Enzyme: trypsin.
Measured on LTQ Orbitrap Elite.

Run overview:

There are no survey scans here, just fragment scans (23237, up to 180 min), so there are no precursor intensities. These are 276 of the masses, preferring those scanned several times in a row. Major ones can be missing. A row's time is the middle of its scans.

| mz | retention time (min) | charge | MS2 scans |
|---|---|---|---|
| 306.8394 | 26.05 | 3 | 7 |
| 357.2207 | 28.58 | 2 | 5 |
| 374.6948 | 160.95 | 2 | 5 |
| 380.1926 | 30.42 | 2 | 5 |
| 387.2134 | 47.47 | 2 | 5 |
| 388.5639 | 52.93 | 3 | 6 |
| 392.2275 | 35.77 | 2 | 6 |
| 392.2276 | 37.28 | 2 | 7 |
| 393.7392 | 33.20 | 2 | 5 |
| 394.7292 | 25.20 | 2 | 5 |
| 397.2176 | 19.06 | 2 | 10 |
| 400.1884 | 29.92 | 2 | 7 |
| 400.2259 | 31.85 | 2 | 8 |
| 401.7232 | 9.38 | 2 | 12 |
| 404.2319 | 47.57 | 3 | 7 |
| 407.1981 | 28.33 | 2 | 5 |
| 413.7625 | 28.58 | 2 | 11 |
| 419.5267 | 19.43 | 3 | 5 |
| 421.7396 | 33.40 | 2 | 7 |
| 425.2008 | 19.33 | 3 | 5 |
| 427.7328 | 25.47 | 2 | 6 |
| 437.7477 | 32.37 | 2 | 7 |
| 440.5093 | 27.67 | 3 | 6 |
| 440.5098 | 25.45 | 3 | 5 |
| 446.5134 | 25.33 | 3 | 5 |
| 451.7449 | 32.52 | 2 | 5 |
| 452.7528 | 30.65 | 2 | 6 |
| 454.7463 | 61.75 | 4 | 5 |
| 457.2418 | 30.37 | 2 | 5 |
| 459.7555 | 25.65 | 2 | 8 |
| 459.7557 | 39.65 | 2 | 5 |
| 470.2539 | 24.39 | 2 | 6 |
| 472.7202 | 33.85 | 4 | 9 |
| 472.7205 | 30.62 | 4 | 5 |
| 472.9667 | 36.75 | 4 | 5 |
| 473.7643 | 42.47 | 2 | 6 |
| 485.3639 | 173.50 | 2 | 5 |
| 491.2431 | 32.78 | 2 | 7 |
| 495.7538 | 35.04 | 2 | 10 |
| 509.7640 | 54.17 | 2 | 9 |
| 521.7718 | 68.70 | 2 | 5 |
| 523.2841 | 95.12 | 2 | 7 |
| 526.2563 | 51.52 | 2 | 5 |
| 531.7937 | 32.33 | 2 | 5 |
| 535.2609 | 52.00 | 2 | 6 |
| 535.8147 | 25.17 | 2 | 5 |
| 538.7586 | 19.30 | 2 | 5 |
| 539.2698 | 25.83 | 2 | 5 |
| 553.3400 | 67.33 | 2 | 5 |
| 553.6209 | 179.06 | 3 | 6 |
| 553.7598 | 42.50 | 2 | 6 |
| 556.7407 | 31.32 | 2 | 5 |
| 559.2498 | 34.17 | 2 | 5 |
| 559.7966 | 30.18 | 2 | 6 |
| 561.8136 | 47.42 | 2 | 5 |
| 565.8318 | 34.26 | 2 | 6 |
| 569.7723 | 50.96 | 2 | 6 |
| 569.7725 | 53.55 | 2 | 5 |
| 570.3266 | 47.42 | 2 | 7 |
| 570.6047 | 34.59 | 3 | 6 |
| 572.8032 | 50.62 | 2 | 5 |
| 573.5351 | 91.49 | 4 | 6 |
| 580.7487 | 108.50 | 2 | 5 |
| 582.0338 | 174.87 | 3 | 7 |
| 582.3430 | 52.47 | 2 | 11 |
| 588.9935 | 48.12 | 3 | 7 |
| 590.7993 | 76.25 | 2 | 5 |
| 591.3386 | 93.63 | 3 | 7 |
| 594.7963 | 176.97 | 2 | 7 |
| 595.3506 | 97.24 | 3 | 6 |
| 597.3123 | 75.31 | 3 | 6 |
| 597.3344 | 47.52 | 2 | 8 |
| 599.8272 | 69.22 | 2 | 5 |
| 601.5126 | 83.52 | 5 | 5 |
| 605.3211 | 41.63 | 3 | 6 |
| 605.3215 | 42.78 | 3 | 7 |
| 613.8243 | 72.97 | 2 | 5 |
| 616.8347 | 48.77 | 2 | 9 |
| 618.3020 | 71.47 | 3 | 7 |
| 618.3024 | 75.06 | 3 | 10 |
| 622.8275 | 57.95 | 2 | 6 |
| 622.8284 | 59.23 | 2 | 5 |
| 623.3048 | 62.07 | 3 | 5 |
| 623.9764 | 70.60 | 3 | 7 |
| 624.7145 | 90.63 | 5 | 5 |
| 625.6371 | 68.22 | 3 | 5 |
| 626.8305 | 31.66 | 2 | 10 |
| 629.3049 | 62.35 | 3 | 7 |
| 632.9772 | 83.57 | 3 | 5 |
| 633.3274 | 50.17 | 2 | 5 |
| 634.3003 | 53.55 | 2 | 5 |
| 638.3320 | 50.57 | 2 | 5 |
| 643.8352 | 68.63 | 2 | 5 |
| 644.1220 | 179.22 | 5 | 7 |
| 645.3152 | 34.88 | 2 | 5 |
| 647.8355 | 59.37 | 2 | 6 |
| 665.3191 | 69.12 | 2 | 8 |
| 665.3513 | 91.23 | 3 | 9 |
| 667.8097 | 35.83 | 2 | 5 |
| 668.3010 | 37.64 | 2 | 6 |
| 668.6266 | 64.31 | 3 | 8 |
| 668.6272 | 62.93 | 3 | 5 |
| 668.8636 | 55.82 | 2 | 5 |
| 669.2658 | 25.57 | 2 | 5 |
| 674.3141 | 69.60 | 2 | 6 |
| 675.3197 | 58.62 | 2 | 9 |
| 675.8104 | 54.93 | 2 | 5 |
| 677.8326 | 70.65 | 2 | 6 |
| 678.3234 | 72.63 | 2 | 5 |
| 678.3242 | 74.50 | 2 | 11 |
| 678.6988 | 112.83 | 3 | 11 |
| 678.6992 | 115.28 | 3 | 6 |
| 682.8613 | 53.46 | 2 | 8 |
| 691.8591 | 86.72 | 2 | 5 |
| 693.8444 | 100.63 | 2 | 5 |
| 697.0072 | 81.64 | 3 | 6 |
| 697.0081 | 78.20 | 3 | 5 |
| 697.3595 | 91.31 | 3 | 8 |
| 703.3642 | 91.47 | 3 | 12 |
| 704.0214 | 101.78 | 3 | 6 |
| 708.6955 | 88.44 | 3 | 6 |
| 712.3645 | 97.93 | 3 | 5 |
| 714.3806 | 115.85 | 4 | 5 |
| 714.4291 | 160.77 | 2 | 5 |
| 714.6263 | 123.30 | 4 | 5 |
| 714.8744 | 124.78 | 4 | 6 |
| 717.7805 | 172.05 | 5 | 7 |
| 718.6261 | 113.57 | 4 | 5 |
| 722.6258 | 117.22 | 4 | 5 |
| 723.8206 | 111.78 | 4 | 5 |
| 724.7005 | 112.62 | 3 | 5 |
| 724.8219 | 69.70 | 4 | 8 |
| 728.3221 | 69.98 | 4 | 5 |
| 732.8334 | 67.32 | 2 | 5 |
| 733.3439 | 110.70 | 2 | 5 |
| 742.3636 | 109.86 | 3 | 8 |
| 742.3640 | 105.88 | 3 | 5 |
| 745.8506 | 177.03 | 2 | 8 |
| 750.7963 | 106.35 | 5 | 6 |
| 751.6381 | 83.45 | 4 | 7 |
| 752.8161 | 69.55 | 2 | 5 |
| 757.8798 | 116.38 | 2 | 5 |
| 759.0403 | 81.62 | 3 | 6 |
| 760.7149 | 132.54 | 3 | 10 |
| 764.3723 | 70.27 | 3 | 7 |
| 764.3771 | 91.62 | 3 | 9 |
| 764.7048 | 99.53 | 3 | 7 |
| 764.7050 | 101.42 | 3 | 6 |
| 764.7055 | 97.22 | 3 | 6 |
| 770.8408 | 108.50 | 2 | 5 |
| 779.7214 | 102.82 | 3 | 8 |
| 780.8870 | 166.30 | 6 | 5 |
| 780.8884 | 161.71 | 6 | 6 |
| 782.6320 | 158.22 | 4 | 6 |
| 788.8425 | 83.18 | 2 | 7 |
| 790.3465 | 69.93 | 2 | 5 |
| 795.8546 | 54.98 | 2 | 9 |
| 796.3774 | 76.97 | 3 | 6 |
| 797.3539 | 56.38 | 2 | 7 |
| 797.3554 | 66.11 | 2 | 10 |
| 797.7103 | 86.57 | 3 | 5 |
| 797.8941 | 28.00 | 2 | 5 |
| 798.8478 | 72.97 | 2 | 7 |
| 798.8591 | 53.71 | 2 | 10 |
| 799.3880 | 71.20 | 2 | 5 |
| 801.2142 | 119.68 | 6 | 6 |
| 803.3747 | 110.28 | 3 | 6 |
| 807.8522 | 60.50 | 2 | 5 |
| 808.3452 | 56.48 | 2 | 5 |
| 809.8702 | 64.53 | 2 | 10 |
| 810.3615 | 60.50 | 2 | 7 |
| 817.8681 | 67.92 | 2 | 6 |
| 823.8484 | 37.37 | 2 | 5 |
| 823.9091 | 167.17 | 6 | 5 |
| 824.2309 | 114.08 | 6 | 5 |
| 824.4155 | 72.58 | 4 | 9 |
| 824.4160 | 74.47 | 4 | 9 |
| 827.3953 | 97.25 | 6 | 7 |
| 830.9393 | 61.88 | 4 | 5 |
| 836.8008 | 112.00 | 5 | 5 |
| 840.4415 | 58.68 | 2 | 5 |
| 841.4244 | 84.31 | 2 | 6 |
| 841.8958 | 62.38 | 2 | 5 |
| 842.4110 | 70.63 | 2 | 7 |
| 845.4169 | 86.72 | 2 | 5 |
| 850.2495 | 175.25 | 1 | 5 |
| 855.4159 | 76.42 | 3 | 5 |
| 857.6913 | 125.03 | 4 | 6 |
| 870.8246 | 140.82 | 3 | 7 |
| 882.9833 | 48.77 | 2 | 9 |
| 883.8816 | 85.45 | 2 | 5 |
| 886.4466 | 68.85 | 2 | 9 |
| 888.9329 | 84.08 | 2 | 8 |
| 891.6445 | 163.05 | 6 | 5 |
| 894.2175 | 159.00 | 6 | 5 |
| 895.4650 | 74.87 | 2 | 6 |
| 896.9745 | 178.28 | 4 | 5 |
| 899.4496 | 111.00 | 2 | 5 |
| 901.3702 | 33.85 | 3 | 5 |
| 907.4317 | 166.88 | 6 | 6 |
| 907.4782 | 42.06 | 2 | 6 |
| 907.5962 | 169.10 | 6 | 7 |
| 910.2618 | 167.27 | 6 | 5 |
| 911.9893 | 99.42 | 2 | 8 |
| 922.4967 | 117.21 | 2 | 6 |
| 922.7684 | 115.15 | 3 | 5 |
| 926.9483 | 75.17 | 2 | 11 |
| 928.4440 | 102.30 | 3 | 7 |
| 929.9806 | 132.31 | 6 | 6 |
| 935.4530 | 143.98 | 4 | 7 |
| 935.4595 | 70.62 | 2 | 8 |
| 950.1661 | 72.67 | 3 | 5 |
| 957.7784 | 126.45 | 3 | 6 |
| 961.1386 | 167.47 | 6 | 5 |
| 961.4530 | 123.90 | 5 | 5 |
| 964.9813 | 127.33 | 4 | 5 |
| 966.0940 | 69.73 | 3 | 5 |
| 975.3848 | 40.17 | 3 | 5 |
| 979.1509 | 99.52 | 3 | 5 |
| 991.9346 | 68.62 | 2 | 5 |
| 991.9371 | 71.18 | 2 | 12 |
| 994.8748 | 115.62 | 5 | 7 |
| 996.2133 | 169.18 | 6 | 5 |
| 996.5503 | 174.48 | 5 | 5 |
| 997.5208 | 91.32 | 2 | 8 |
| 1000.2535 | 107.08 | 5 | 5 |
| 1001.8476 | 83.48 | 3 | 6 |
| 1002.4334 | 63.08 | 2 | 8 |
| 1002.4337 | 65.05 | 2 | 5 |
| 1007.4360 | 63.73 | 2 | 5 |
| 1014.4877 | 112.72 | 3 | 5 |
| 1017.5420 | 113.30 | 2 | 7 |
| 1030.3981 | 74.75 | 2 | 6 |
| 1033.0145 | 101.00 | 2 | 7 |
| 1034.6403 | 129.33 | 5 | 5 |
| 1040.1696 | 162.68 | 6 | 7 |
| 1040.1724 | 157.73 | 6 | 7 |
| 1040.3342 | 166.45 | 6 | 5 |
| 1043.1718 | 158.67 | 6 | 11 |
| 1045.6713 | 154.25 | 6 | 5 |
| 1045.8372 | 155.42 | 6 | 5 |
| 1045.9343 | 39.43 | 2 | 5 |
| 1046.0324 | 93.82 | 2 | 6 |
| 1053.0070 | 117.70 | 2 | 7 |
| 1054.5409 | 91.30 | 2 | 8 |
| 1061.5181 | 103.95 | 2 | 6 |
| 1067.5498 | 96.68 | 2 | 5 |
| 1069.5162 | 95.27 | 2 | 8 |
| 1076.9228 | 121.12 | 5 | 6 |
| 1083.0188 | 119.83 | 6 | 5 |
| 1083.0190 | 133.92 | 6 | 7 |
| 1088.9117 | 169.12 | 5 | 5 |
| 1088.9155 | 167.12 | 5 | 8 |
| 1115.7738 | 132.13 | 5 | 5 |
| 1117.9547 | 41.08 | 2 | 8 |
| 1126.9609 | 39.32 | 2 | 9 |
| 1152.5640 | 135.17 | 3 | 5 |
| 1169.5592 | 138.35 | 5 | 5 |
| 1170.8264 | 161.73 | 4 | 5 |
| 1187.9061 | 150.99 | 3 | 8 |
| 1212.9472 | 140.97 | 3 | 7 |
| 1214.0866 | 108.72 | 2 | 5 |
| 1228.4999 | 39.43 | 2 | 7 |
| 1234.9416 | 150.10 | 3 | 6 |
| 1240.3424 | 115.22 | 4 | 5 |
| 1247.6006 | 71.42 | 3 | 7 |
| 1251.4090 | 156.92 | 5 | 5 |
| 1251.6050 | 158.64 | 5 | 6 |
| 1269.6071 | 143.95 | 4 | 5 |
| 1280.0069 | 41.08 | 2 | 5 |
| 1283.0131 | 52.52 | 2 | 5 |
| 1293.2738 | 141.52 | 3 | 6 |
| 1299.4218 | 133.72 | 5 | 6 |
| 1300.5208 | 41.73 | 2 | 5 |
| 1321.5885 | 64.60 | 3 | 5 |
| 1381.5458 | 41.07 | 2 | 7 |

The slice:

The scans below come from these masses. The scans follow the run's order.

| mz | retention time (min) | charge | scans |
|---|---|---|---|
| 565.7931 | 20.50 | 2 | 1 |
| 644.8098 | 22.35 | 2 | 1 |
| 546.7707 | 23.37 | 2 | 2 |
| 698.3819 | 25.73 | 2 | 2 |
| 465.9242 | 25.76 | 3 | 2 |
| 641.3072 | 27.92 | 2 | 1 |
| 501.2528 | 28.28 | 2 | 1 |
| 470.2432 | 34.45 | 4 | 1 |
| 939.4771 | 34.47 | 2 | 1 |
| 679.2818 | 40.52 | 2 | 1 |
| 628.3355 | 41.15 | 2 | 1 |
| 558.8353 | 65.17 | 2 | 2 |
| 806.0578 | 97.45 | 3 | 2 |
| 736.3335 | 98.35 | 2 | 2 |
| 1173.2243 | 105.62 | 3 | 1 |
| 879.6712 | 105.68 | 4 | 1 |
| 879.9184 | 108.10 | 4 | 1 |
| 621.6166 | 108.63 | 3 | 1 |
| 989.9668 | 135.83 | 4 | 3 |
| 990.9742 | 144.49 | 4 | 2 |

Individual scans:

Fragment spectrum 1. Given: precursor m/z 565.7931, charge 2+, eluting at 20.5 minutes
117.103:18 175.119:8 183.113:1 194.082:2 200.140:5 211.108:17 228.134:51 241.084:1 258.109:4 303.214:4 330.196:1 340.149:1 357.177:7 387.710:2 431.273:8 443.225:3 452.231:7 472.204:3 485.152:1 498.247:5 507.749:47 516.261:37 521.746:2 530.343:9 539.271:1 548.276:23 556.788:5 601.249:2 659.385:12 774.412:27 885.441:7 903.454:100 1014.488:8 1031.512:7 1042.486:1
Leading candidate: TAP[Oxidation]ADEVKQR
ID confidence: 70%
Close rivals: VQELDKENR (prob. 15%)
The evidence is split between these peptides.
Fragment matches (first sequence):
m/z 175.119: y1
m/z 431.273: y3
m/z 530.343: y4
m/z 659.385: y5
m/z 330.196: y5++
m/z 774.412: y6
m/z 387.710: y6++
m/z 357.177: b4
m/z 472.204: b5
m/z 601.249: b6
m/z 556.788: precursor-H2O++

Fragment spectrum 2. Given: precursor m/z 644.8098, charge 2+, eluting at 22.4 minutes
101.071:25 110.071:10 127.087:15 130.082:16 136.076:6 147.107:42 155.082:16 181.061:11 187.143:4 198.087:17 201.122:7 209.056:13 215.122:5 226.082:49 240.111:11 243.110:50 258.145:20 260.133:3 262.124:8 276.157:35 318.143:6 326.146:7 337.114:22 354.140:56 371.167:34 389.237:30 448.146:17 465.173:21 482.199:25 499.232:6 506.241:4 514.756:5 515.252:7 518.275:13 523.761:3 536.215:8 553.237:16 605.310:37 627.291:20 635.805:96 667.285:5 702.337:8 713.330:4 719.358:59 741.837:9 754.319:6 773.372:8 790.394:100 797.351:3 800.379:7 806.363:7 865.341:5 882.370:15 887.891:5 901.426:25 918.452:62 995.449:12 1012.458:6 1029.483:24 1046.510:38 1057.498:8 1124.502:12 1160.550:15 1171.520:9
Leading candidate: QNQQANSELEK
ID confidence: 99%
Fragment matches:
m/z 276.157: y2
m/z 389.237: y3
m/z 518.275: y4
m/z 605.310: y5
m/z 719.358: y6
m/z 790.394: y7
m/z 918.452: y8
m/z 1046.510: y9
m/z 523.761: y9++
m/z 1160.550: y10
m/z 243.110: b2
m/z 371.167: b3
m/z 499.232: b4
m/z 258.145: y2-H2O
m/z 702.337: y6-NH3
m/z 773.372: y7-NH3
m/z 901.426: y8-NH3
m/z 1029.483: y9-NH3
m/z 514.756: y9-H2O++
m/z 515.252: y9-NH3++
m/z 226.082: b2-NH3
m/z 354.140: b3-NH3
m/z 482.199: b4-NH3
m/z 553.237: b5-NH3
m/z 667.285: b6-NH3
m/z 754.319: b7-NH3
m/z 882.370: b8-H2O
m/z 995.449: b9-H2O
m/z 1124.502: b10-H2O
m/z 101.071: a1
m/z 635.805: precursor-H2O++

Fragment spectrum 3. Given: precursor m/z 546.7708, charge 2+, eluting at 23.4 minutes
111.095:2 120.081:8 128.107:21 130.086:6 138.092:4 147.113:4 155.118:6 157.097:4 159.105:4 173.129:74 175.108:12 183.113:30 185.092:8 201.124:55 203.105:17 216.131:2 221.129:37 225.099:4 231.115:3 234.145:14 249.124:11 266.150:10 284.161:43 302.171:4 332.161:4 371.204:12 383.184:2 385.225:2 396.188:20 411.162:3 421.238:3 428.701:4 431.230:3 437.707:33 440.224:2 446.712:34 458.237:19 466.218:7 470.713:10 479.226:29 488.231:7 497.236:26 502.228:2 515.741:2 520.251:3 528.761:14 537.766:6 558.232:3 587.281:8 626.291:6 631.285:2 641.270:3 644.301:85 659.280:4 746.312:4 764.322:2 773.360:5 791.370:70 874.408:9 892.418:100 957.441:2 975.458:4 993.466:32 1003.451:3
Leading candidate: VTTFGESHSK
ID confidence: 99%
Fragment matches:
m/z 147.113: y1
m/z 234.145: y2
m/z 371.204: y3
m/z 458.237: y4
m/z 587.281: y5
m/z 644.301: y6
m/z 791.370: y7
m/z 396.188: y7++
m/z 892.418: y8
m/z 446.712: y8++
m/z 993.466: y9
m/z 497.236: y9++
m/z 201.124: b2
m/z 302.171: b3
m/z 130.086: y1-NH3
m/z 440.224: y4-H2O
m/z 626.291: y6-H2O
m/z 773.360: y7-H2O
m/z 874.408: y8-H2O
m/z 437.707: y8-H2O++
m/z 975.458: y9-H2O
m/z 488.231: y9-H2O++
m/z 183.113: b2-H2O
m/z 284.161: b3-H2O
m/z 431.230: b4-H2O
m/z 173.129: a2
m/z 537.766: precursor-H2O++
m/z 221.129: TF-CO internal
m/z 225.099: SH internal
m/z 231.115: TF-H2O internal
m/z 249.124: TF internal
m/z 411.162: GESH internal
m/z 120.081: imm. F

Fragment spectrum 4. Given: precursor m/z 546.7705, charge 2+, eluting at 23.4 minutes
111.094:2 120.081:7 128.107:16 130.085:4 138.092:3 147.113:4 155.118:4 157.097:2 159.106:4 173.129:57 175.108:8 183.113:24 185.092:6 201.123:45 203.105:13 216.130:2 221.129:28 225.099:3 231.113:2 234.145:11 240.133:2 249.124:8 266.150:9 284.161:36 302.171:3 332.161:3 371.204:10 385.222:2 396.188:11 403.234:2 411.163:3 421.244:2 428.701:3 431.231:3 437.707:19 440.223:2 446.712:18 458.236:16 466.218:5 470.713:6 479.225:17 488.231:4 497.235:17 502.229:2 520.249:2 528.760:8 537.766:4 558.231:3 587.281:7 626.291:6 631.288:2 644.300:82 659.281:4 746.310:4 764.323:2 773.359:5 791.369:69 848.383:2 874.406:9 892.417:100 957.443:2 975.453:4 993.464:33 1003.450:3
Same precursor as scan 3 and at about the same time. Recurring here: scan 3's y5, y6, y7, y7++, y8, y8++, y9 and y9++.
Leading candidate: VTTFGESHSK
ID confidence: 99%
Fragment matches:
m/z 147.113: y1
m/z 234.145: y2
m/z 371.204: y3
m/z 458.236: y4
m/z 587.281: y5
m/z 644.300: y6
m/z 791.369: y7
m/z 396.188: y7++
m/z 892.417: y8
m/z 446.712: y8++
m/z 993.464: y9
m/z 497.235: y9++
m/z 201.123: b2
m/z 302.171: b3
m/z 130.085: y1-NH3
m/z 440.223: y4-H2O
m/z 626.291: y6-H2O
m/z 773.359: y7-H2O
m/z 874.406: y8-H2O
m/z 437.707: y8-H2O++
m/z 975.453: y9-H2O
m/z 488.231: y9-H2O++
m/z 183.113: b2-H2O
m/z 284.161: b3-H2O
m/z 431.231: b4-H2O
m/z 173.129: a2
m/z 537.766: precursor-H2O++
m/z 221.129: TF-CO internal
m/z 225.099: SH internal
m/z 231.113: TF-H2O internal
m/z 249.124: TF internal
m/z 411.163: GESH internal
m/z 120.081: imm. F

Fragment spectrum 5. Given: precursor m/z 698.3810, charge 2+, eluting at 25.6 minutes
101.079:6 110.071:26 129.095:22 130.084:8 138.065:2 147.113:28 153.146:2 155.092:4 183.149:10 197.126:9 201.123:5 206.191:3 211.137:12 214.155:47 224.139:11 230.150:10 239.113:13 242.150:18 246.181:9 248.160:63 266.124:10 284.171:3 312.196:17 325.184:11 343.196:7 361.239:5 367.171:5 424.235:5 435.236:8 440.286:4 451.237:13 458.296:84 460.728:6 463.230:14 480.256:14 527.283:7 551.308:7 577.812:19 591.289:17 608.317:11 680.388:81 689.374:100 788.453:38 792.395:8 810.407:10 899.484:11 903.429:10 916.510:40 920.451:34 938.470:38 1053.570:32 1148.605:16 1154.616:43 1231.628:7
Leading candidate: QITHQTTQPLTK
ID confidence: 99%
Fragment matches:
m/z 147.113: y1
m/z 248.160: y2
m/z 458.296: y4
m/z 788.453: y7
m/z 916.510: y8
m/z 1053.570: y9
m/z 527.283: y9++
m/z 1154.616: y10
m/z 577.812: y10++
m/z 242.150: b2
m/z 343.196: b3
m/z 480.256: b4
m/z 608.317: b5
m/z 810.407: b7
m/z 938.470: b8
m/z 1148.605: b10
m/z 130.084: y1-NH3
m/z 230.150: y2-H2O
m/z 440.286: y4-H2O
m/z 899.484: y8-NH3
m/z 224.139: b2-H2O
m/z 325.184: b3-H2O
m/z 463.230: b4-NH3
m/z 591.289: b5-NH3
m/z 792.395: b7-H2O
m/z 920.451: b8-H2O
m/z 460.728: b8-H2O++
m/z 214.155: a2
m/z 689.374: precursor-H2O++
m/z 239.113: TH internal
m/z 266.124: HQ internal
m/z 367.171: THQ internal
m/z 110.071: imm. H

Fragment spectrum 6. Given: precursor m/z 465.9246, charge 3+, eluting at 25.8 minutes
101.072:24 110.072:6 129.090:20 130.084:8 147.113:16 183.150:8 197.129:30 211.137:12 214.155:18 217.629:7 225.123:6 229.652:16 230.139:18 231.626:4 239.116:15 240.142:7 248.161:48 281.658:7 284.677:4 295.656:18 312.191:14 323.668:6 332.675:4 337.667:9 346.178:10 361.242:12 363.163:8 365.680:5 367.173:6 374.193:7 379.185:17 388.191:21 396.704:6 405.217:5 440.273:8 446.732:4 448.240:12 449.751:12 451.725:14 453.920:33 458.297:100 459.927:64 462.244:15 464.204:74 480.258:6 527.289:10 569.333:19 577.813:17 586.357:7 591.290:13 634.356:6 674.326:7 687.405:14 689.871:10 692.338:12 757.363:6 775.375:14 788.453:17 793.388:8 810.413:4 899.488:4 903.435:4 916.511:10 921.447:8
Same neutral mass as scan 5, at another charge and at about the same time. Recurring here: scan 5's b7, y1, y2, y4, y7, y8, y9++ and y10++.
Leading candidate: QITHQTTQPLTK
ID confidence: 99%
Fragment matches:
m/z 147.113: y1
m/z 248.161: y2
m/z 361.242: y3
m/z 458.297: y4
m/z 229.652: y4++
m/z 586.357: y5
m/z 687.405: y6
m/z 788.453: y7
m/z 916.511: y8
m/z 527.289: y9++
m/z 577.813: y10++
m/z 634.356: y11++
m/z 480.258: b4
m/z 810.413: b7
m/z 130.084: y1-NH3
m/z 569.333: y5-NH3
m/z 284.677: y5-H2O++
m/z 899.488: y8-NH3
m/z 449.751: y8-H2O++
m/z 225.123: b2-NH3
m/z 462.244: b4-H2O
m/z 231.626: b4-H2O++
m/z 591.290: b5-NH3
m/z 295.656: b5-H2O++
m/z 692.338: b6-NH3
m/z 346.178: b6-H2O++
m/z 793.388: b7-NH3
m/z 396.704: b7-H2O++
m/z 921.447: b8-NH3
m/z 101.072: a1
m/z 214.155: a2
m/z 459.927: precursor-H2O+++
m/z 239.116: TH internal
m/z 312.191: PLT internal
m/z 367.173: THQ internal
m/z 110.072: imm. H

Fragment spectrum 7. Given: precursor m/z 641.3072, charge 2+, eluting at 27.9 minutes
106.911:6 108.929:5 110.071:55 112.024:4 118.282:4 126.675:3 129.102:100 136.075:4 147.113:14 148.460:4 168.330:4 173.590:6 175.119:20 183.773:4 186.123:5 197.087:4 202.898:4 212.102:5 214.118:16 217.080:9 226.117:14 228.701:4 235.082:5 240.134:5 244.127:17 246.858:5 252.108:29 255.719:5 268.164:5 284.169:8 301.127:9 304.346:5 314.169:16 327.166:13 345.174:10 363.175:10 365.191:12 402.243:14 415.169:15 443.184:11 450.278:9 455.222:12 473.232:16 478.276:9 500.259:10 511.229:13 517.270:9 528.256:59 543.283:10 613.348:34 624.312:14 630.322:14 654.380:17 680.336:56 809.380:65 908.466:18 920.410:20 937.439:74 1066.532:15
Leading candidate: TDKQEYDNIR
ID confidence: 99%
Fragment matches:
m/z 175.119: y1
m/z 402.243: y3
m/z 517.270: y4
m/z 680.336: y5
m/z 809.380: y6
m/z 937.439: y7
m/z 217.080: b2
m/z 345.174: b3
m/z 473.232: b4
m/z 920.410: y7-NH3
m/z 327.166: b3-H2O
m/z 455.222: b4-H2O
m/z 136.075: imm. Y

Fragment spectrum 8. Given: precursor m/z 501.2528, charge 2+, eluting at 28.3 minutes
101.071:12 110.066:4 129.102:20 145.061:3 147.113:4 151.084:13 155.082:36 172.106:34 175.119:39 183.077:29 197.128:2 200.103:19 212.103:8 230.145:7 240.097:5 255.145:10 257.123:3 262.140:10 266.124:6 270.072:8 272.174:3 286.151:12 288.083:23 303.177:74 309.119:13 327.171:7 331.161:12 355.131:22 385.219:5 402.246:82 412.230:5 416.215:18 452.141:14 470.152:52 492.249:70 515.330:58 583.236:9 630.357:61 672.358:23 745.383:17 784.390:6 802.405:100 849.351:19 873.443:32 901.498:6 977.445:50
Leading candidate: QAGDDLVQR
ID confidence: 99%
Fragment matches:
m/z 175.119: y1
m/z 303.177: y2
m/z 402.246: y3
m/z 515.330: y4
m/z 630.357: y5
m/z 745.383: y6
m/z 802.405: y7
m/z 873.443: y8
m/z 200.103: b2
m/z 257.123: b3
m/z 286.151: y2-NH3
m/z 385.219: y3-NH3
m/z 784.390: y7-H2O
m/z 183.077: b2-NH3
m/z 240.097: b3-NH3
m/z 470.152: b5-NH3
m/z 583.236: b6-NH3
m/z 101.071: a1
m/z 172.106: a2
m/z 492.249: precursor-H2O++
m/z 288.083: GDD internal

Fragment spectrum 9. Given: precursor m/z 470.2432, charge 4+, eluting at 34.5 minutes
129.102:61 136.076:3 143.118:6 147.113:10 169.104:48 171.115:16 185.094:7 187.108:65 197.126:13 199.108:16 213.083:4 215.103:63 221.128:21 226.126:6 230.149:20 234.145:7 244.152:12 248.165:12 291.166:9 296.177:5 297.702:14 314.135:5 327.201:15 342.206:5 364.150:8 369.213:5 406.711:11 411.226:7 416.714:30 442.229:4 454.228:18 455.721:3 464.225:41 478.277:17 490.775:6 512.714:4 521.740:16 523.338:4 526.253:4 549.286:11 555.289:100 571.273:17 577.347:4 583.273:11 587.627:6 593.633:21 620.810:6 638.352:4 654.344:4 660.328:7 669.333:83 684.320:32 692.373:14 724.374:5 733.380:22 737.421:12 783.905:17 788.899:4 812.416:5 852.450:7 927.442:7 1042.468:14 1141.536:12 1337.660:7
Leading candidate: VDPTKPVVDDKTEYGSK
ID confidence: 99%
Fragment matches:
m/z 147.113: y1
m/z 234.145: y2
m/z 291.166: y3
m/z 454.228: y4
m/z 583.273: y5
m/z 684.320: y6
m/z 812.416: y7
m/z 406.711: y7++
m/z 927.442: y8
m/z 464.225: y8++
m/z 1042.468: y9
m/z 521.740: y9++
m/z 1141.536: y10
m/z 571.273: y10++
m/z 620.810: y11++
m/z 1337.660: y12
m/z 669.333: y12++
m/z 733.380: y13++
m/z 783.905: y14++
m/z 555.289: y15+++
m/z 593.633: y16+++
m/z 215.103: b2
m/z 638.352: b6
m/z 737.421: b7
m/z 369.213: b7++
m/z 129.102: y1-H2O
m/z 660.328: y12-H2O++
m/z 724.374: y13-H2O++
m/z 187.108: a2
m/z 171.115: PT-CO internal
m/z 197.126: PV internal
m/z 199.108: PT internal
m/z 230.149: TK internal
m/z 314.135: DPT internal
m/z 327.201: PTK internal
m/z 411.226: PVVD internal
m/z 442.229: DPTK internal
m/z 526.253: PVVDD internal
m/z 654.344: PVVDDK internal
m/z 136.076: imm. Y

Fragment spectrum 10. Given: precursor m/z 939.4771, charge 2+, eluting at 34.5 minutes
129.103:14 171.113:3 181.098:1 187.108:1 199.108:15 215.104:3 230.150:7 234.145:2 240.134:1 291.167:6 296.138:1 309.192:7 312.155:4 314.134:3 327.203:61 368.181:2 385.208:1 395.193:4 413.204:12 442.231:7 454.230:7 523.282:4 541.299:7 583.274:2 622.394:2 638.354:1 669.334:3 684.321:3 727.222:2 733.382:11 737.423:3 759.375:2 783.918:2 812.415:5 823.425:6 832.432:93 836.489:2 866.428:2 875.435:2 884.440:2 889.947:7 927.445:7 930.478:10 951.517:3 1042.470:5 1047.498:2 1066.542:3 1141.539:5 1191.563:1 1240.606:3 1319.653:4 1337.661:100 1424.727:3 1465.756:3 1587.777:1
Same neutral mass as scan 9, at another charge and at about the same time. Shared peaks include scan 9's y6, y7, y8, y9, y10, y12, y12++ and y13++.
Leading candidate: VDPTKPVVDDKTEYGSK
ID confidence: 99%
Fragment matches:
m/z 234.145: y2
m/z 291.167: y3
m/z 454.230: y4
m/z 583.274: y5
m/z 684.321: y6
m/z 812.415: y7
m/z 927.445: y8
m/z 1042.470: y9
m/z 1141.539: y10
m/z 1240.606: y11
m/z 1337.661: y12
m/z 669.334: y12++
m/z 1465.756: y13
m/z 733.382: y13++
m/z 832.432: y15++
m/z 889.947: y16++
m/z 215.104: b2
m/z 312.155: b3
m/z 413.204: b4
m/z 541.299: b5
m/z 638.354: b6
m/z 737.423: b7
m/z 836.489: b8
m/z 951.517: b9
m/z 1066.542: b10
m/z 1424.727: b13
m/z 866.428: b16++
m/z 129.103: y1-H2O
m/z 1319.653: y12-H2O
m/z 823.425: y15-H2O++
m/z 395.193: b4-H2O
m/z 187.108: a2
m/z 385.208: a4
m/z 930.478: precursor-H2O++
m/z 171.113: PT-CO internal
m/z 181.098: PT-H2O internal
m/z 199.108: PT internal
m/z 230.150: TK internal
m/z 309.192: PTK-H2O internal
m/z 314.134: DPT internal
m/z 327.203: PTK internal
m/z 442.231: DPTK internal
m/z 622.394: PTKPVV internal

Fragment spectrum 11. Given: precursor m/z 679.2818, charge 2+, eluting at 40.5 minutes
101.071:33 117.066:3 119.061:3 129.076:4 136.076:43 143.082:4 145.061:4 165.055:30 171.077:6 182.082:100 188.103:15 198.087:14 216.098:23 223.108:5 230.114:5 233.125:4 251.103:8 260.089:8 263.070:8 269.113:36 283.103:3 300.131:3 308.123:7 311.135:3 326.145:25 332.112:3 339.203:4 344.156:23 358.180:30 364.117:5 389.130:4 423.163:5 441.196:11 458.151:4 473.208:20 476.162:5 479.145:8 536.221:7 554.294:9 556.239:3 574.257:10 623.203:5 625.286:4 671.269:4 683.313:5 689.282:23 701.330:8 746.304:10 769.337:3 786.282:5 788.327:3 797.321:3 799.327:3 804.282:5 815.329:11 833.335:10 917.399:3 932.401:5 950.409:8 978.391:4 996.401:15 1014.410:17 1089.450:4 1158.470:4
Leading candidate: NTQPIM[Oxidation]DTDGSY
ID confidence: 99%
Fragment matches:
m/z 182.082: y1
m/z 269.113: y2
m/z 1014.410: y9
m/z 216.098: b2
m/z 344.156: b3
m/z 554.294: b5
m/z 701.330: b6
m/z 917.399: b8
m/z 1089.450: b10
m/z 251.103: y2-H2O
m/z 308.123: y3-H2O
m/z 950.409: y9-CH4SO
m/z 996.401: y9-H2O
m/z 198.087: b2-H2O
m/z 326.145: b3-H2O
m/z 683.313: b6-H2O
m/z 799.327: b7-NH3
m/z 1158.470: b11-H2O
m/z 188.103: a2
m/z 117.066: GS-CO internal
m/z 145.061: GS internal
m/z 230.114: TQ internal
m/z 260.089: DGS internal
m/z 263.070: M[Oxidation]D internal
m/z 332.112: DTD internal
m/z 339.203: QPI internal
m/z 358.180: PIM[Oxidation] internal
m/z 364.117: M[Oxidation]DT internal
m/z 389.130: DTDG internal
m/z 473.208: PIM[Oxidation]D internal
m/z 479.145: M[Oxidation]DTD internal
m/z 574.257: PIM[Oxidation]DT internal
m/z 689.282: PIM[Oxidation]DTD internal
m/z 101.071: imm. Q
m/z 136.076: imm. Y

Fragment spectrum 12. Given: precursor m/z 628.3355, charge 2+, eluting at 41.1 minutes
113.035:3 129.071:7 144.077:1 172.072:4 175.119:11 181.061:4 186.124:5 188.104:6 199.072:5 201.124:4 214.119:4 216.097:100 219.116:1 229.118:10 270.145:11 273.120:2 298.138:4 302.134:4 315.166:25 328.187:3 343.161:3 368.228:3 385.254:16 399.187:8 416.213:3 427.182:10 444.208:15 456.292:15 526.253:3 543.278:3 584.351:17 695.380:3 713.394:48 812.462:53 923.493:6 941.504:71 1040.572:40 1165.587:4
Leading candidate: TNVEVEQAPIR
ID confidence: 50%
Close rivals: TNVEVEQAPLR (prob. 50%)
Mass alone cannot separate the I and L versions.
Fragment matches (first sequence):
m/z 175.119: y1
m/z 385.254: y3
m/z 456.292: y4
m/z 584.351: y5
m/z 713.394: y6
m/z 812.462: y7
m/z 941.504: y8
m/z 1040.572: y9
m/z 216.097: b2
m/z 315.166: b3
m/z 444.208: b4
m/z 543.278: b5
m/z 368.228: y3-NH3
m/z 695.380: y6-H2O
m/z 923.493: y8-H2O
m/z 199.072: b2-NH3
m/z 298.138: b3-NH3
m/z 427.182: b4-NH3
m/z 526.253: b5-NH3
m/z 188.104: a2
m/z 416.213: a4
m/z 186.124: NV-CO internal
m/z 201.124: VE-CO internal
m/z 214.119: NV internal
m/z 229.118: VE internal
m/z 328.187: VEV internal
m/z 343.161: NVE internal

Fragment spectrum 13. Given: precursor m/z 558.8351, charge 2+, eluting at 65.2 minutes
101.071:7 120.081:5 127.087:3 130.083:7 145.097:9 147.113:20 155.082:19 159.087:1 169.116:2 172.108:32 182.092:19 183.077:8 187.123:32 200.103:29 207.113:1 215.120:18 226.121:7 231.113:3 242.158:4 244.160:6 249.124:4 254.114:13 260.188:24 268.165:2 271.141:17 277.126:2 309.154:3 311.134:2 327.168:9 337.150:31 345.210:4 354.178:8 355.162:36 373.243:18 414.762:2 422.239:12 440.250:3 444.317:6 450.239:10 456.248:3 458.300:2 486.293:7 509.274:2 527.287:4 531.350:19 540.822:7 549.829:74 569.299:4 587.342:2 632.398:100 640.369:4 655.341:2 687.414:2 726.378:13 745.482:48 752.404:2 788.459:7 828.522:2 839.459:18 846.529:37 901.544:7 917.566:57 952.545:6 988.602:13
Leading candidate: QAATITSALLK
ID confidence: 99%
Fragment matches:
m/z 147.113: y1
m/z 444.317: y4
m/z 531.350: y5
m/z 632.398: y6
m/z 745.482: y7
m/z 373.243: y7++
m/z 846.529: y8
m/z 917.566: y9
m/z 988.602: y10
m/z 200.103: b2
m/z 271.141: b3
m/z 828.522: y8-H2O
m/z 414.762: y8-H2O++
m/z 486.293: y10-NH3++
m/z 182.092: b2-H2O
m/z 183.077: b2-NH3
m/z 254.114: b3-NH3
m/z 354.178: b4-H2O
m/z 355.162: b4-NH3
m/z 569.299: b6-NH3
m/z 655.341: b7-H2O
m/z 726.378: b8-H2O
m/z 839.459: b9-H2O
m/z 952.545: b10-H2O
m/z 101.071: a1
m/z 172.108: a2
m/z 549.829: precursor-H2O++

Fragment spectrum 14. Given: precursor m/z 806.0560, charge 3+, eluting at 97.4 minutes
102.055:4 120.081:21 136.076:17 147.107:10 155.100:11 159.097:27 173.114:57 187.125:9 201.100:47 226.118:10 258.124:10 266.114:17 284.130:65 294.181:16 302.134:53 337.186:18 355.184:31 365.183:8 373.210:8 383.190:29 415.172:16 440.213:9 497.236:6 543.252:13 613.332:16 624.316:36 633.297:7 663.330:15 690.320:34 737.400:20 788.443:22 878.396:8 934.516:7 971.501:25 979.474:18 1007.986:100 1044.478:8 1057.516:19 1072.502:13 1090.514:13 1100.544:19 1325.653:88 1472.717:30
Leading candidate: EATVGGGDQKFPQEYAISGWFK isolated at M+1
ID confidence: 90%
Fragment matches:
m/z 294.181: y2
m/z 624.316: y5
m/z 737.400: y6
m/z 971.501: y8
m/z 1100.544: y9
m/z 1325.653: y11
m/z 663.330: y11++
m/z 1472.717: y12
m/z 979.474: y17++
m/z 1007.986: y18++
m/z 1057.516: y19++
m/z 302.134: b3
m/z 1090.514: b11
m/z 383.190: b4-H2O
m/z 440.213: b5-H2O
m/z 497.236: b6-H2O
m/z 1072.502: b11-H2O
m/z 102.055: a1
m/z 226.118: PQ internal
m/z 120.081: imm. F
m/z 136.076: imm. Y

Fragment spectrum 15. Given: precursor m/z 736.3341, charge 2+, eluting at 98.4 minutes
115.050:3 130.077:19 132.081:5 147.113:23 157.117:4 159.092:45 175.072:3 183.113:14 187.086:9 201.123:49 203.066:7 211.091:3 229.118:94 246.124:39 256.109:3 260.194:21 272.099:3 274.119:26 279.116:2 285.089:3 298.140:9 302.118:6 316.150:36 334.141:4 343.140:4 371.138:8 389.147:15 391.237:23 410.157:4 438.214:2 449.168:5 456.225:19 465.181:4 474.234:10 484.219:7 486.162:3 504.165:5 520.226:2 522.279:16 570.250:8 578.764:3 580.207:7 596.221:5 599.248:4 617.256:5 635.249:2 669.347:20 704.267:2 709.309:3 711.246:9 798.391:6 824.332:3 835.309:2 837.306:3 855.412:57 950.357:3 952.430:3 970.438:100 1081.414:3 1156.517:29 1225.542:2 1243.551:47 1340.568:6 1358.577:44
Leading candidate: IDSWDGEFMMIK
ID confidence: 99%
Fragment matches:
m/z 147.113: y1
m/z 260.194: y2
m/z 391.237: y3
m/z 522.279: y4
m/z 669.347: y5
m/z 798.391: y6
m/z 855.412: y7
m/z 970.438: y8
m/z 1156.517: y9
m/z 578.764: y9++
m/z 1243.551: y10
m/z 1358.577: y11
m/z 229.118: b2
m/z 316.150: b3
m/z 617.256: b5
m/z 952.430: y8-H2O
m/z 570.250: y9-NH3++
m/z 1225.542: y10-H2O
m/z 1340.568: y11-H2O
m/z 298.140: b3-H2O
m/z 484.219: b4-H2O
m/z 599.248: b5-H2O
m/z 201.123: a2
m/z 175.072: DS-CO internal
m/z 203.066: DS internal
m/z 246.124: SW-CO internal
m/z 256.109: SW-H2O internal
m/z 274.119: SW internal
m/z 279.116: FM internal
m/z 334.141: GEF internal
m/z 371.138: DSW-H2O internal
m/z 389.147: DSW internal
m/z 410.157: FMM internal
m/z 449.168: DGEF internal
m/z 465.181: GEFM internal
m/z 159.092: imm. W

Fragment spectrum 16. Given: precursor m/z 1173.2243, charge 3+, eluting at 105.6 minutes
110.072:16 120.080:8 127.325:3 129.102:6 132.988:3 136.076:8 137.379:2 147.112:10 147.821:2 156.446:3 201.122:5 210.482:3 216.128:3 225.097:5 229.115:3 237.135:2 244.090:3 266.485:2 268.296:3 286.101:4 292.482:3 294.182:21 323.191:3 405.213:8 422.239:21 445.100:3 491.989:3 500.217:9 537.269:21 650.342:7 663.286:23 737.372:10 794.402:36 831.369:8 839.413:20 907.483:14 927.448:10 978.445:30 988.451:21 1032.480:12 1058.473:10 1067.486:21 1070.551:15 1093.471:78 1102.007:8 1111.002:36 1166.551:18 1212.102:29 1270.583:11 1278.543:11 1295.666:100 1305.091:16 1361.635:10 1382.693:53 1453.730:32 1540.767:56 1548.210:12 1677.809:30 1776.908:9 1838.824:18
Leading candidate: DNNRYPAFN[Deamidated]GQFQSVVHSASPGAYIGSIDQFK isolated at M+2
ID confidence: 90%
Fragment matches:
m/z 147.112: y1
m/z 294.182: y2
m/z 422.239: y3
m/z 537.269: y4
m/z 650.342: y5
m/z 737.372: y6
m/z 794.402: y7
m/z 907.483: y8
m/z 1070.551: y9
m/z 1295.666: y12
m/z 1382.693: y13
m/z 1453.730: y14
m/z 1540.767: y15
m/z 1677.809: y16
m/z 839.413: y16++
m/z 1776.908: y17
m/z 1212.102: y23++
m/z 500.217: b4
m/z 663.286: b5
m/z 831.369: b7
m/z 978.445: b8
m/z 1093.471: b9
m/z 1278.543: b11
m/z 1838.824: b16
m/z 988.451: b17++
m/z 1067.486: b19++
m/z 1111.002: b20++
m/z 1305.091: b24++
m/z 1361.635: b25++
m/z 129.102: y1-H2O
m/z 405.213: y3-NH3
m/z 1058.473: b19-H2O++
m/z 1102.007: b20-H2O++
m/z 1166.551: precursor-H2O+++
m/z 201.122: SI internal
m/z 225.097: HS internal
m/z 237.135: VH internal
m/z 244.090: DQ internal
m/z 110.072: imm. H
m/z 120.080: imm. F
m/z 136.076: imm. Y

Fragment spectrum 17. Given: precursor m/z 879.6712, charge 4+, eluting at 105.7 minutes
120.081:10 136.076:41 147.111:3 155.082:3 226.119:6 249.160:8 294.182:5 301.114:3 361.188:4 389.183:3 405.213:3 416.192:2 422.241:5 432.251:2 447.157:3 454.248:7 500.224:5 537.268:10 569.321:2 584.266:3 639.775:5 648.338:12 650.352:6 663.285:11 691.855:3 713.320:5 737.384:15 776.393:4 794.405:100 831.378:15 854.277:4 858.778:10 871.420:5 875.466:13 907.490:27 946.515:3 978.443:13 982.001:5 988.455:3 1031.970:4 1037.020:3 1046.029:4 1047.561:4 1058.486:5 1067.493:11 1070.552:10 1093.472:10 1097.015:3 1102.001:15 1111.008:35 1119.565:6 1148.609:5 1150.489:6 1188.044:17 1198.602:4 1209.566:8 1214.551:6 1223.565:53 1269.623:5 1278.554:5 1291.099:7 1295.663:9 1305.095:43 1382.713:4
Leading candidate: DNNRYPAFN[Deamidated]GQFQSVVHSASPGAYIGSIDQFK
ID confidence: 99%
Fragment matches:
m/z 147.111: y1
m/z 294.182: y2
m/z 422.241: y3
m/z 537.268: y4
m/z 650.352: y5
m/z 737.384: y6
m/z 794.405: y7
m/z 907.490: y8
m/z 454.248: y8++
m/z 1070.552: y9
m/z 1198.602: y11
m/z 1295.663: y12
m/z 648.338: y12++
m/z 691.855: y13++
m/z 982.001: y19++
m/z 1046.029: y20++
m/z 1119.565: y21++
m/z 1269.623: y24++
m/z 500.224: b4
m/z 663.285: b5
m/z 831.378: b7
m/z 416.192: b7++
m/z 978.443: b8
m/z 1093.472: b9
m/z 1150.489: b10
m/z 1278.554: b11
m/z 639.775: b11++
m/z 713.320: b12++
m/z 988.455: b17++
m/z 1031.970: b18++
m/z 1067.493: b19++
m/z 1111.008: b20++
m/z 1188.044: b22++
m/z 1223.565: b23++
m/z 1305.095: b24++
m/z 405.213: y3-NH3
m/z 776.393: y7-H2O
m/z 1037.020: y20-H2O++
m/z 1058.486: b19-H2O++
m/z 1102.001: b20-H2O++
m/z 1214.551: b23-H2O++
m/z 155.082: PG internal
m/z 226.119: PGA internal
m/z 301.114: N[Deamidated]GQ internal
m/z 389.183: PGAY internal
m/z 120.081: imm. F
m/z 136.076: imm. Y

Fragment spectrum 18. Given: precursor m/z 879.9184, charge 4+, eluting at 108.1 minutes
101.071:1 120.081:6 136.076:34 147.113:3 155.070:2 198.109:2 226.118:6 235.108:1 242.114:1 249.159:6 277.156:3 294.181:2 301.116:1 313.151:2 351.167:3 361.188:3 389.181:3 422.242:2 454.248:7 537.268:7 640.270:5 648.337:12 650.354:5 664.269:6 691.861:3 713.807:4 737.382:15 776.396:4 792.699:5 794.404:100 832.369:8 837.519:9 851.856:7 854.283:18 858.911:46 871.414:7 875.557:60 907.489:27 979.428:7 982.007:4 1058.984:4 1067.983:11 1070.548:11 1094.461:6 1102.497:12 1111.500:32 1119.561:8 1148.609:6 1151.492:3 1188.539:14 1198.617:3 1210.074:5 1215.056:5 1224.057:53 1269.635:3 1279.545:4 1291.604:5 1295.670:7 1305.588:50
Leading candidate: DN[Deamidated]NRYPAFNGQFQSVVHSASPGAYIGSIDQFK isolated at M+1
ID confidence: 45%
Close rivals: DNN[Deamidated]RYPAFNGQFQSVVHSASPGAYIGSIDQFK isolated at M+1 (prob. 45%)
Fragment matches (first sequence):
m/z 147.113: y1
m/z 294.181: y2
m/z 422.242: y3
m/z 537.268: y4
m/z 650.354: y5
m/z 737.382: y6
m/z 794.404: y7
m/z 907.489: y8
m/z 454.248: y8++
m/z 1070.548: y9
m/z 1198.617: y11
m/z 1295.670: y12
m/z 648.337: y12++
m/z 691.861: y13++
m/z 982.007: y19++
m/z 1119.561: y21++
m/z 664.269: b5
m/z 832.369: b7
m/z 979.428: b8
m/z 277.156: y2-NH3
m/z 776.396: y7-H2O
m/z 1058.984: b19-NH3++
m/z 1102.497: b20-NH3++
m/z 1215.056: b23-NH3++
m/z 226.118: PGA internal
m/z 235.108: AY internal
m/z 242.114: SPG internal
m/z 313.151: ASPG internal
m/z 389.181: PGAY internal
m/z 101.071: imm. Q
m/z 120.081: imm. F
m/z 136.076: imm. Y

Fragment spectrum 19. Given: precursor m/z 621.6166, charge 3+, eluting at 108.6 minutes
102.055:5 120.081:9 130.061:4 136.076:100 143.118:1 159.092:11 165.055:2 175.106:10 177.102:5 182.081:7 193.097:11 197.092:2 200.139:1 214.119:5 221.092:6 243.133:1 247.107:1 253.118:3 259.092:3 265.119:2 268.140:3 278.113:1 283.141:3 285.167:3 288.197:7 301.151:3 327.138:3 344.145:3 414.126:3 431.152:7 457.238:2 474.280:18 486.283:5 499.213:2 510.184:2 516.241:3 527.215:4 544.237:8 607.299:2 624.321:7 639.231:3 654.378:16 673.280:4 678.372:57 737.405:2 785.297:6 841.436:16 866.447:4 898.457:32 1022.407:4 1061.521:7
Leading candidate: SDNNLEEYGYGFWLR
ID confidence: 99%
Fragment matches:
m/z 474.280: y3
m/z 678.372: y5
m/z 841.436: y6
m/z 898.457: y7
m/z 1061.521: y8
m/z 431.152: b4
m/z 544.237: b5
m/z 673.280: b6
m/z 1022.407: b9
m/z 414.126: b4-NH3
m/z 527.215: b5-NH3
m/z 785.297: b7-NH3
m/z 516.241: a5
m/z 193.097: YG-CO internal
m/z 221.092: YG internal
m/z 243.133: LE internal
m/z 259.092: EE internal
m/z 278.113: GYG internal
m/z 102.055: imm. E
m/z 120.081: imm. F
m/z 136.076: imm. Y
m/z 159.092: imm. W

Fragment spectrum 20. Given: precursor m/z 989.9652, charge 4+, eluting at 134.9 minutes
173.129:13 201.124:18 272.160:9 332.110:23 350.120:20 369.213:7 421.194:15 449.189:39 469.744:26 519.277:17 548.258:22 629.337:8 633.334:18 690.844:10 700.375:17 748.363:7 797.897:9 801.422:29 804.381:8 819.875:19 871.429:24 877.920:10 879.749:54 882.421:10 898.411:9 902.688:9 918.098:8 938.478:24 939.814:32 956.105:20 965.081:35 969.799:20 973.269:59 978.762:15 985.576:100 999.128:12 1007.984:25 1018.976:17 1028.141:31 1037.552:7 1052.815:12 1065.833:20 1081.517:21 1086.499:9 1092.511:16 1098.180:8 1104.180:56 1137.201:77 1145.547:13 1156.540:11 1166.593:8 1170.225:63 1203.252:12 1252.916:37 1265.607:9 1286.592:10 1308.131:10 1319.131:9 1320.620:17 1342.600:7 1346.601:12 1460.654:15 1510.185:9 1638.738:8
Leading candidate: no peptide assigned

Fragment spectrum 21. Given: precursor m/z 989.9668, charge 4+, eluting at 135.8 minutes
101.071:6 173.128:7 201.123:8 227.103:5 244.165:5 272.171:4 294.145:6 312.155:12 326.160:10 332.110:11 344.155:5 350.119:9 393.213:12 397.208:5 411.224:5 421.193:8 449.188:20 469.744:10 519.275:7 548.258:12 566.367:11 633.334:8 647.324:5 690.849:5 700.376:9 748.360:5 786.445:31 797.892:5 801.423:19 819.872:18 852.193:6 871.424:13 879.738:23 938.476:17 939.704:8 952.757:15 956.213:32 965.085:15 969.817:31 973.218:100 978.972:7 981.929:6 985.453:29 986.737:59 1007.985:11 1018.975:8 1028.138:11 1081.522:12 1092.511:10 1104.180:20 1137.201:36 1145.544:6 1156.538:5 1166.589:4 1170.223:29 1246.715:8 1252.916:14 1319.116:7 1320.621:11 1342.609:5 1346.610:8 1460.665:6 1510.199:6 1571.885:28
Leading candidate: VTC[Methylthio]VVVDISKDDPEVQFSWFVDDVEVHTAQTQPR and a sodium ion in place of a proton (+21.982 Da), position not fixed by the fragments
ID confidence: 90%
Fragment matches:
m/z 272.171: y2
m/z 700.376: y6
m/z 801.423: y7
m/z 938.476: y8
m/z 469.744: y8++
m/z 519.275: y9++
m/z 1166.589: y10
m/z 633.334: y11++
m/z 690.849: y12++
m/z 748.360: y13++
m/z 797.892: y14++
m/z 871.424: y15++
m/z 1007.985: y17++
m/z 1081.522: y18++
m/z 1145.544: y19++
m/z 1319.116: y22++
m/z 879.738: y22+++
m/z 1028.138: y26+++
m/z 1104.180: y28+++
m/z 1137.201: y29+++
m/z 1170.223: y30+++
m/z 1252.916: y32+++
m/z 201.123: b2
m/z 350.119: b3
m/z 449.188: b4
m/z 548.258: b5
m/z 647.324: b6
m/z 1320.621: b12
m/z 1346.610: b23++
m/z 1460.665: b25++
m/z 1510.199: b26++
m/z 332.110: b3-H2O
m/z 173.128: a2
m/z 421.193: a4
m/z 985.453: precursor-H2O++++
m/z 101.071: imm. Q

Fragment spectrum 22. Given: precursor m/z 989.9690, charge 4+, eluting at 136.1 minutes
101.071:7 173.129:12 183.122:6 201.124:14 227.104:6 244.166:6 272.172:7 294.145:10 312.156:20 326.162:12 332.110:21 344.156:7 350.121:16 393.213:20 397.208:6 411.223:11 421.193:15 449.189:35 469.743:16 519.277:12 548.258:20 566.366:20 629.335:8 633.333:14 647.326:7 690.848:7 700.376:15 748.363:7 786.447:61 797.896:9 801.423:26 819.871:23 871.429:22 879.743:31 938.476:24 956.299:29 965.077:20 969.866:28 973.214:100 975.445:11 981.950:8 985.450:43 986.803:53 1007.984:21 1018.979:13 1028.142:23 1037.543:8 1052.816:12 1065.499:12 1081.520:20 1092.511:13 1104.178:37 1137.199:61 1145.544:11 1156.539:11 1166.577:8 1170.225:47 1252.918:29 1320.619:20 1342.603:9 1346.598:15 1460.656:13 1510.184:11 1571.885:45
The same precursor as scan 21 and at about the same time. The peaks in common include that scan's y18++, y19++, y22+++, y26+++, y28+++, y29+++, y30+++ and y32+++.
Leading candidate: VTC[Methylthio]VVVDISKDDPEVQFSWFVDDVEVHTAQTQPR and a sodium ion in place of a proton (+21.982 Da), position not fixed by the fragments
ID confidence: 90%
Fragment matches:
m/z 272.172: y2
m/z 629.335: y5
m/z 700.376: y6
m/z 801.423: y7
m/z 938.476: y8
m/z 469.743: y8++
m/z 1037.543: y9
m/z 519.277: y9++
m/z 633.333: y11++
m/z 690.848: y12++
m/z 748.363: y13++
m/z 797.896: y14++
m/z 871.429: y15++
m/z 1007.984: y17++
m/z 1081.520: y18++
m/z 1145.544: y19++
m/z 879.743: y22+++
m/z 1028.142: y26+++
m/z 1104.178: y28+++
m/z 1137.199: y29+++
m/z 1170.225: y30+++
m/z 1252.918: y32+++
m/z 201.124: b2
m/z 350.121: b3
m/z 449.189: b4
m/z 548.258: b5
m/z 647.326: b6
m/z 1320.619: b12
m/z 1346.598: b23++
m/z 1460.656: b25++
m/z 1510.184: b26++
m/z 1052.816: b27+++
m/z 332.110: b3-H2O
m/z 173.129: a2
m/z 421.193: a4
m/z 101.071: imm. Q

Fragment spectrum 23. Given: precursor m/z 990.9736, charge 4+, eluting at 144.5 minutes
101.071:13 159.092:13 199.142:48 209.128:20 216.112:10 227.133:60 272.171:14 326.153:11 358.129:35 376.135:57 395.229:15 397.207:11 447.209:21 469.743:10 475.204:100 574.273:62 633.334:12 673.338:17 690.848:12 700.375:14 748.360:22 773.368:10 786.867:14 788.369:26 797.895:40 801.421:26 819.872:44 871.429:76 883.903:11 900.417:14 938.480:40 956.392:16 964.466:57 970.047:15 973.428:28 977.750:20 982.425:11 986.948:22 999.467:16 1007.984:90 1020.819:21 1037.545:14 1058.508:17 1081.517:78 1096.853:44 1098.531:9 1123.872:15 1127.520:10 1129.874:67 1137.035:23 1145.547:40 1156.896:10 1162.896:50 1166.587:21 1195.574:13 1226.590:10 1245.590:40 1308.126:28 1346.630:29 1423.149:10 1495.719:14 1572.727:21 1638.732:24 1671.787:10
Against scan 22, the neutral mass is about 4.02 Da heavier. Recurring here: scan 22's y11++, y12++, y13++, y14++, y15++, y17++, y18++ and y19++.
Leading candidate: [Delta:H(2)C(2)]-VTC[Methylthio]VVVDISKDDPEVQFSWFVDDVEVHTAQTQPR
ID confidence: 85%
Fragment matches:
m/z 272.171: y2
m/z 700.375: y6
m/z 801.421: y7
m/z 938.480: y8
m/z 469.743: y8++
m/z 1037.545: y9
m/z 1166.587: y10
m/z 633.334: y11++
m/z 690.848: y12++
m/z 1495.719: y13
m/z 748.360: y13++
m/z 797.895: y14++
m/z 871.429: y15++
m/z 964.466: y16++
m/z 1007.984: y17++
m/z 1081.517: y18++
m/z 1145.547: y19++
m/z 1308.126: y22++
m/z 1423.149: y24++
m/z 1020.819: y26+++
m/z 1058.508: y27+++
m/z 1096.853: y28+++
m/z 1129.874: y29+++
m/z 1162.896: y30+++
m/z 1245.590: y32+++
m/z 376.135: b3
m/z 475.204: b4
m/z 574.273: b5
m/z 673.338: b6
m/z 788.369: b7
m/z 1346.630: b12
m/z 1572.727: b14
m/z 786.867: b14++
m/z 1671.787: b15
m/z 999.467: y17-NH3++
m/z 1137.035: y19-NH3++
m/z 209.128: b2-H2O
m/z 358.129: b3-H2O
m/z 199.142: a2
m/z 447.209: a4
m/z 101.071: imm. Q
m/z 159.092: imm. W

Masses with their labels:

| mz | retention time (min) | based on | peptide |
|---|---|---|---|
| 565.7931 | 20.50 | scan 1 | TAP[Oxidation]ADEVKQR (uncertain) |
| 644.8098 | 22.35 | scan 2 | QNQQANSELEK |
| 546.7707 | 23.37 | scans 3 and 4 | VTTFGESHSK |
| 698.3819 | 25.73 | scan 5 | QITHQTTQPLTK |
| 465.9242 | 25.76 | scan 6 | QITHQTTQPLTK |
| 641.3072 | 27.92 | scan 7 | TDKQEYDNIR |
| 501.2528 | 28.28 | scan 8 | QAGDDLVQR |
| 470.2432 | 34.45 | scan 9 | VDPTKPVVDDKTEYGSK |
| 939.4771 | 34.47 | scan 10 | VDPTKPVVDDKTEYGSK |
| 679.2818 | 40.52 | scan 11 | NTQPIM[Oxidation]DTDGSY |
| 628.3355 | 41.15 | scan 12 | TNVEVEQAPIR (I or L uncertain) |
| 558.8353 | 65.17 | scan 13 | QAATITSALLK |
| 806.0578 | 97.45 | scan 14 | EATVGGGDQKFPQEYAISGWFK isolated at M+1 |
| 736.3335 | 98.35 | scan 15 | IDSWDGEFMMIK |
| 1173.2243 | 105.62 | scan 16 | DNNRYPAFN[Deamidated]GQFQSVVHSASPGAYIGSIDQFK isolated at M+2 |
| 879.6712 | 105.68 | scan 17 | DNNRYPAFN[Deamidated]GQFQSVVHSASPGAYIGSIDQFK |
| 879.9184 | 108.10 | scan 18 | DN[Deamidated]NRYPAFNGQFQSVVHSASPGAYIGSIDQFK isolated at M+1 (uncertain) |
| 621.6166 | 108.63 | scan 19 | SDNNLEEYGYGFWLR |
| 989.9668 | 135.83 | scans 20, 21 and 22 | VTC[Methylthio]VVVDISKDDPEVQFSWFVDDVEVHTAQTQPR with a sodium ion in place of a proton (+21.982 Da); the site is not settled |
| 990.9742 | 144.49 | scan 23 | [Delta:H(2)C(2)]-VTC[Methylthio]VVVDISKDDPEVQFSWFVDDVEVHTAQTQPR |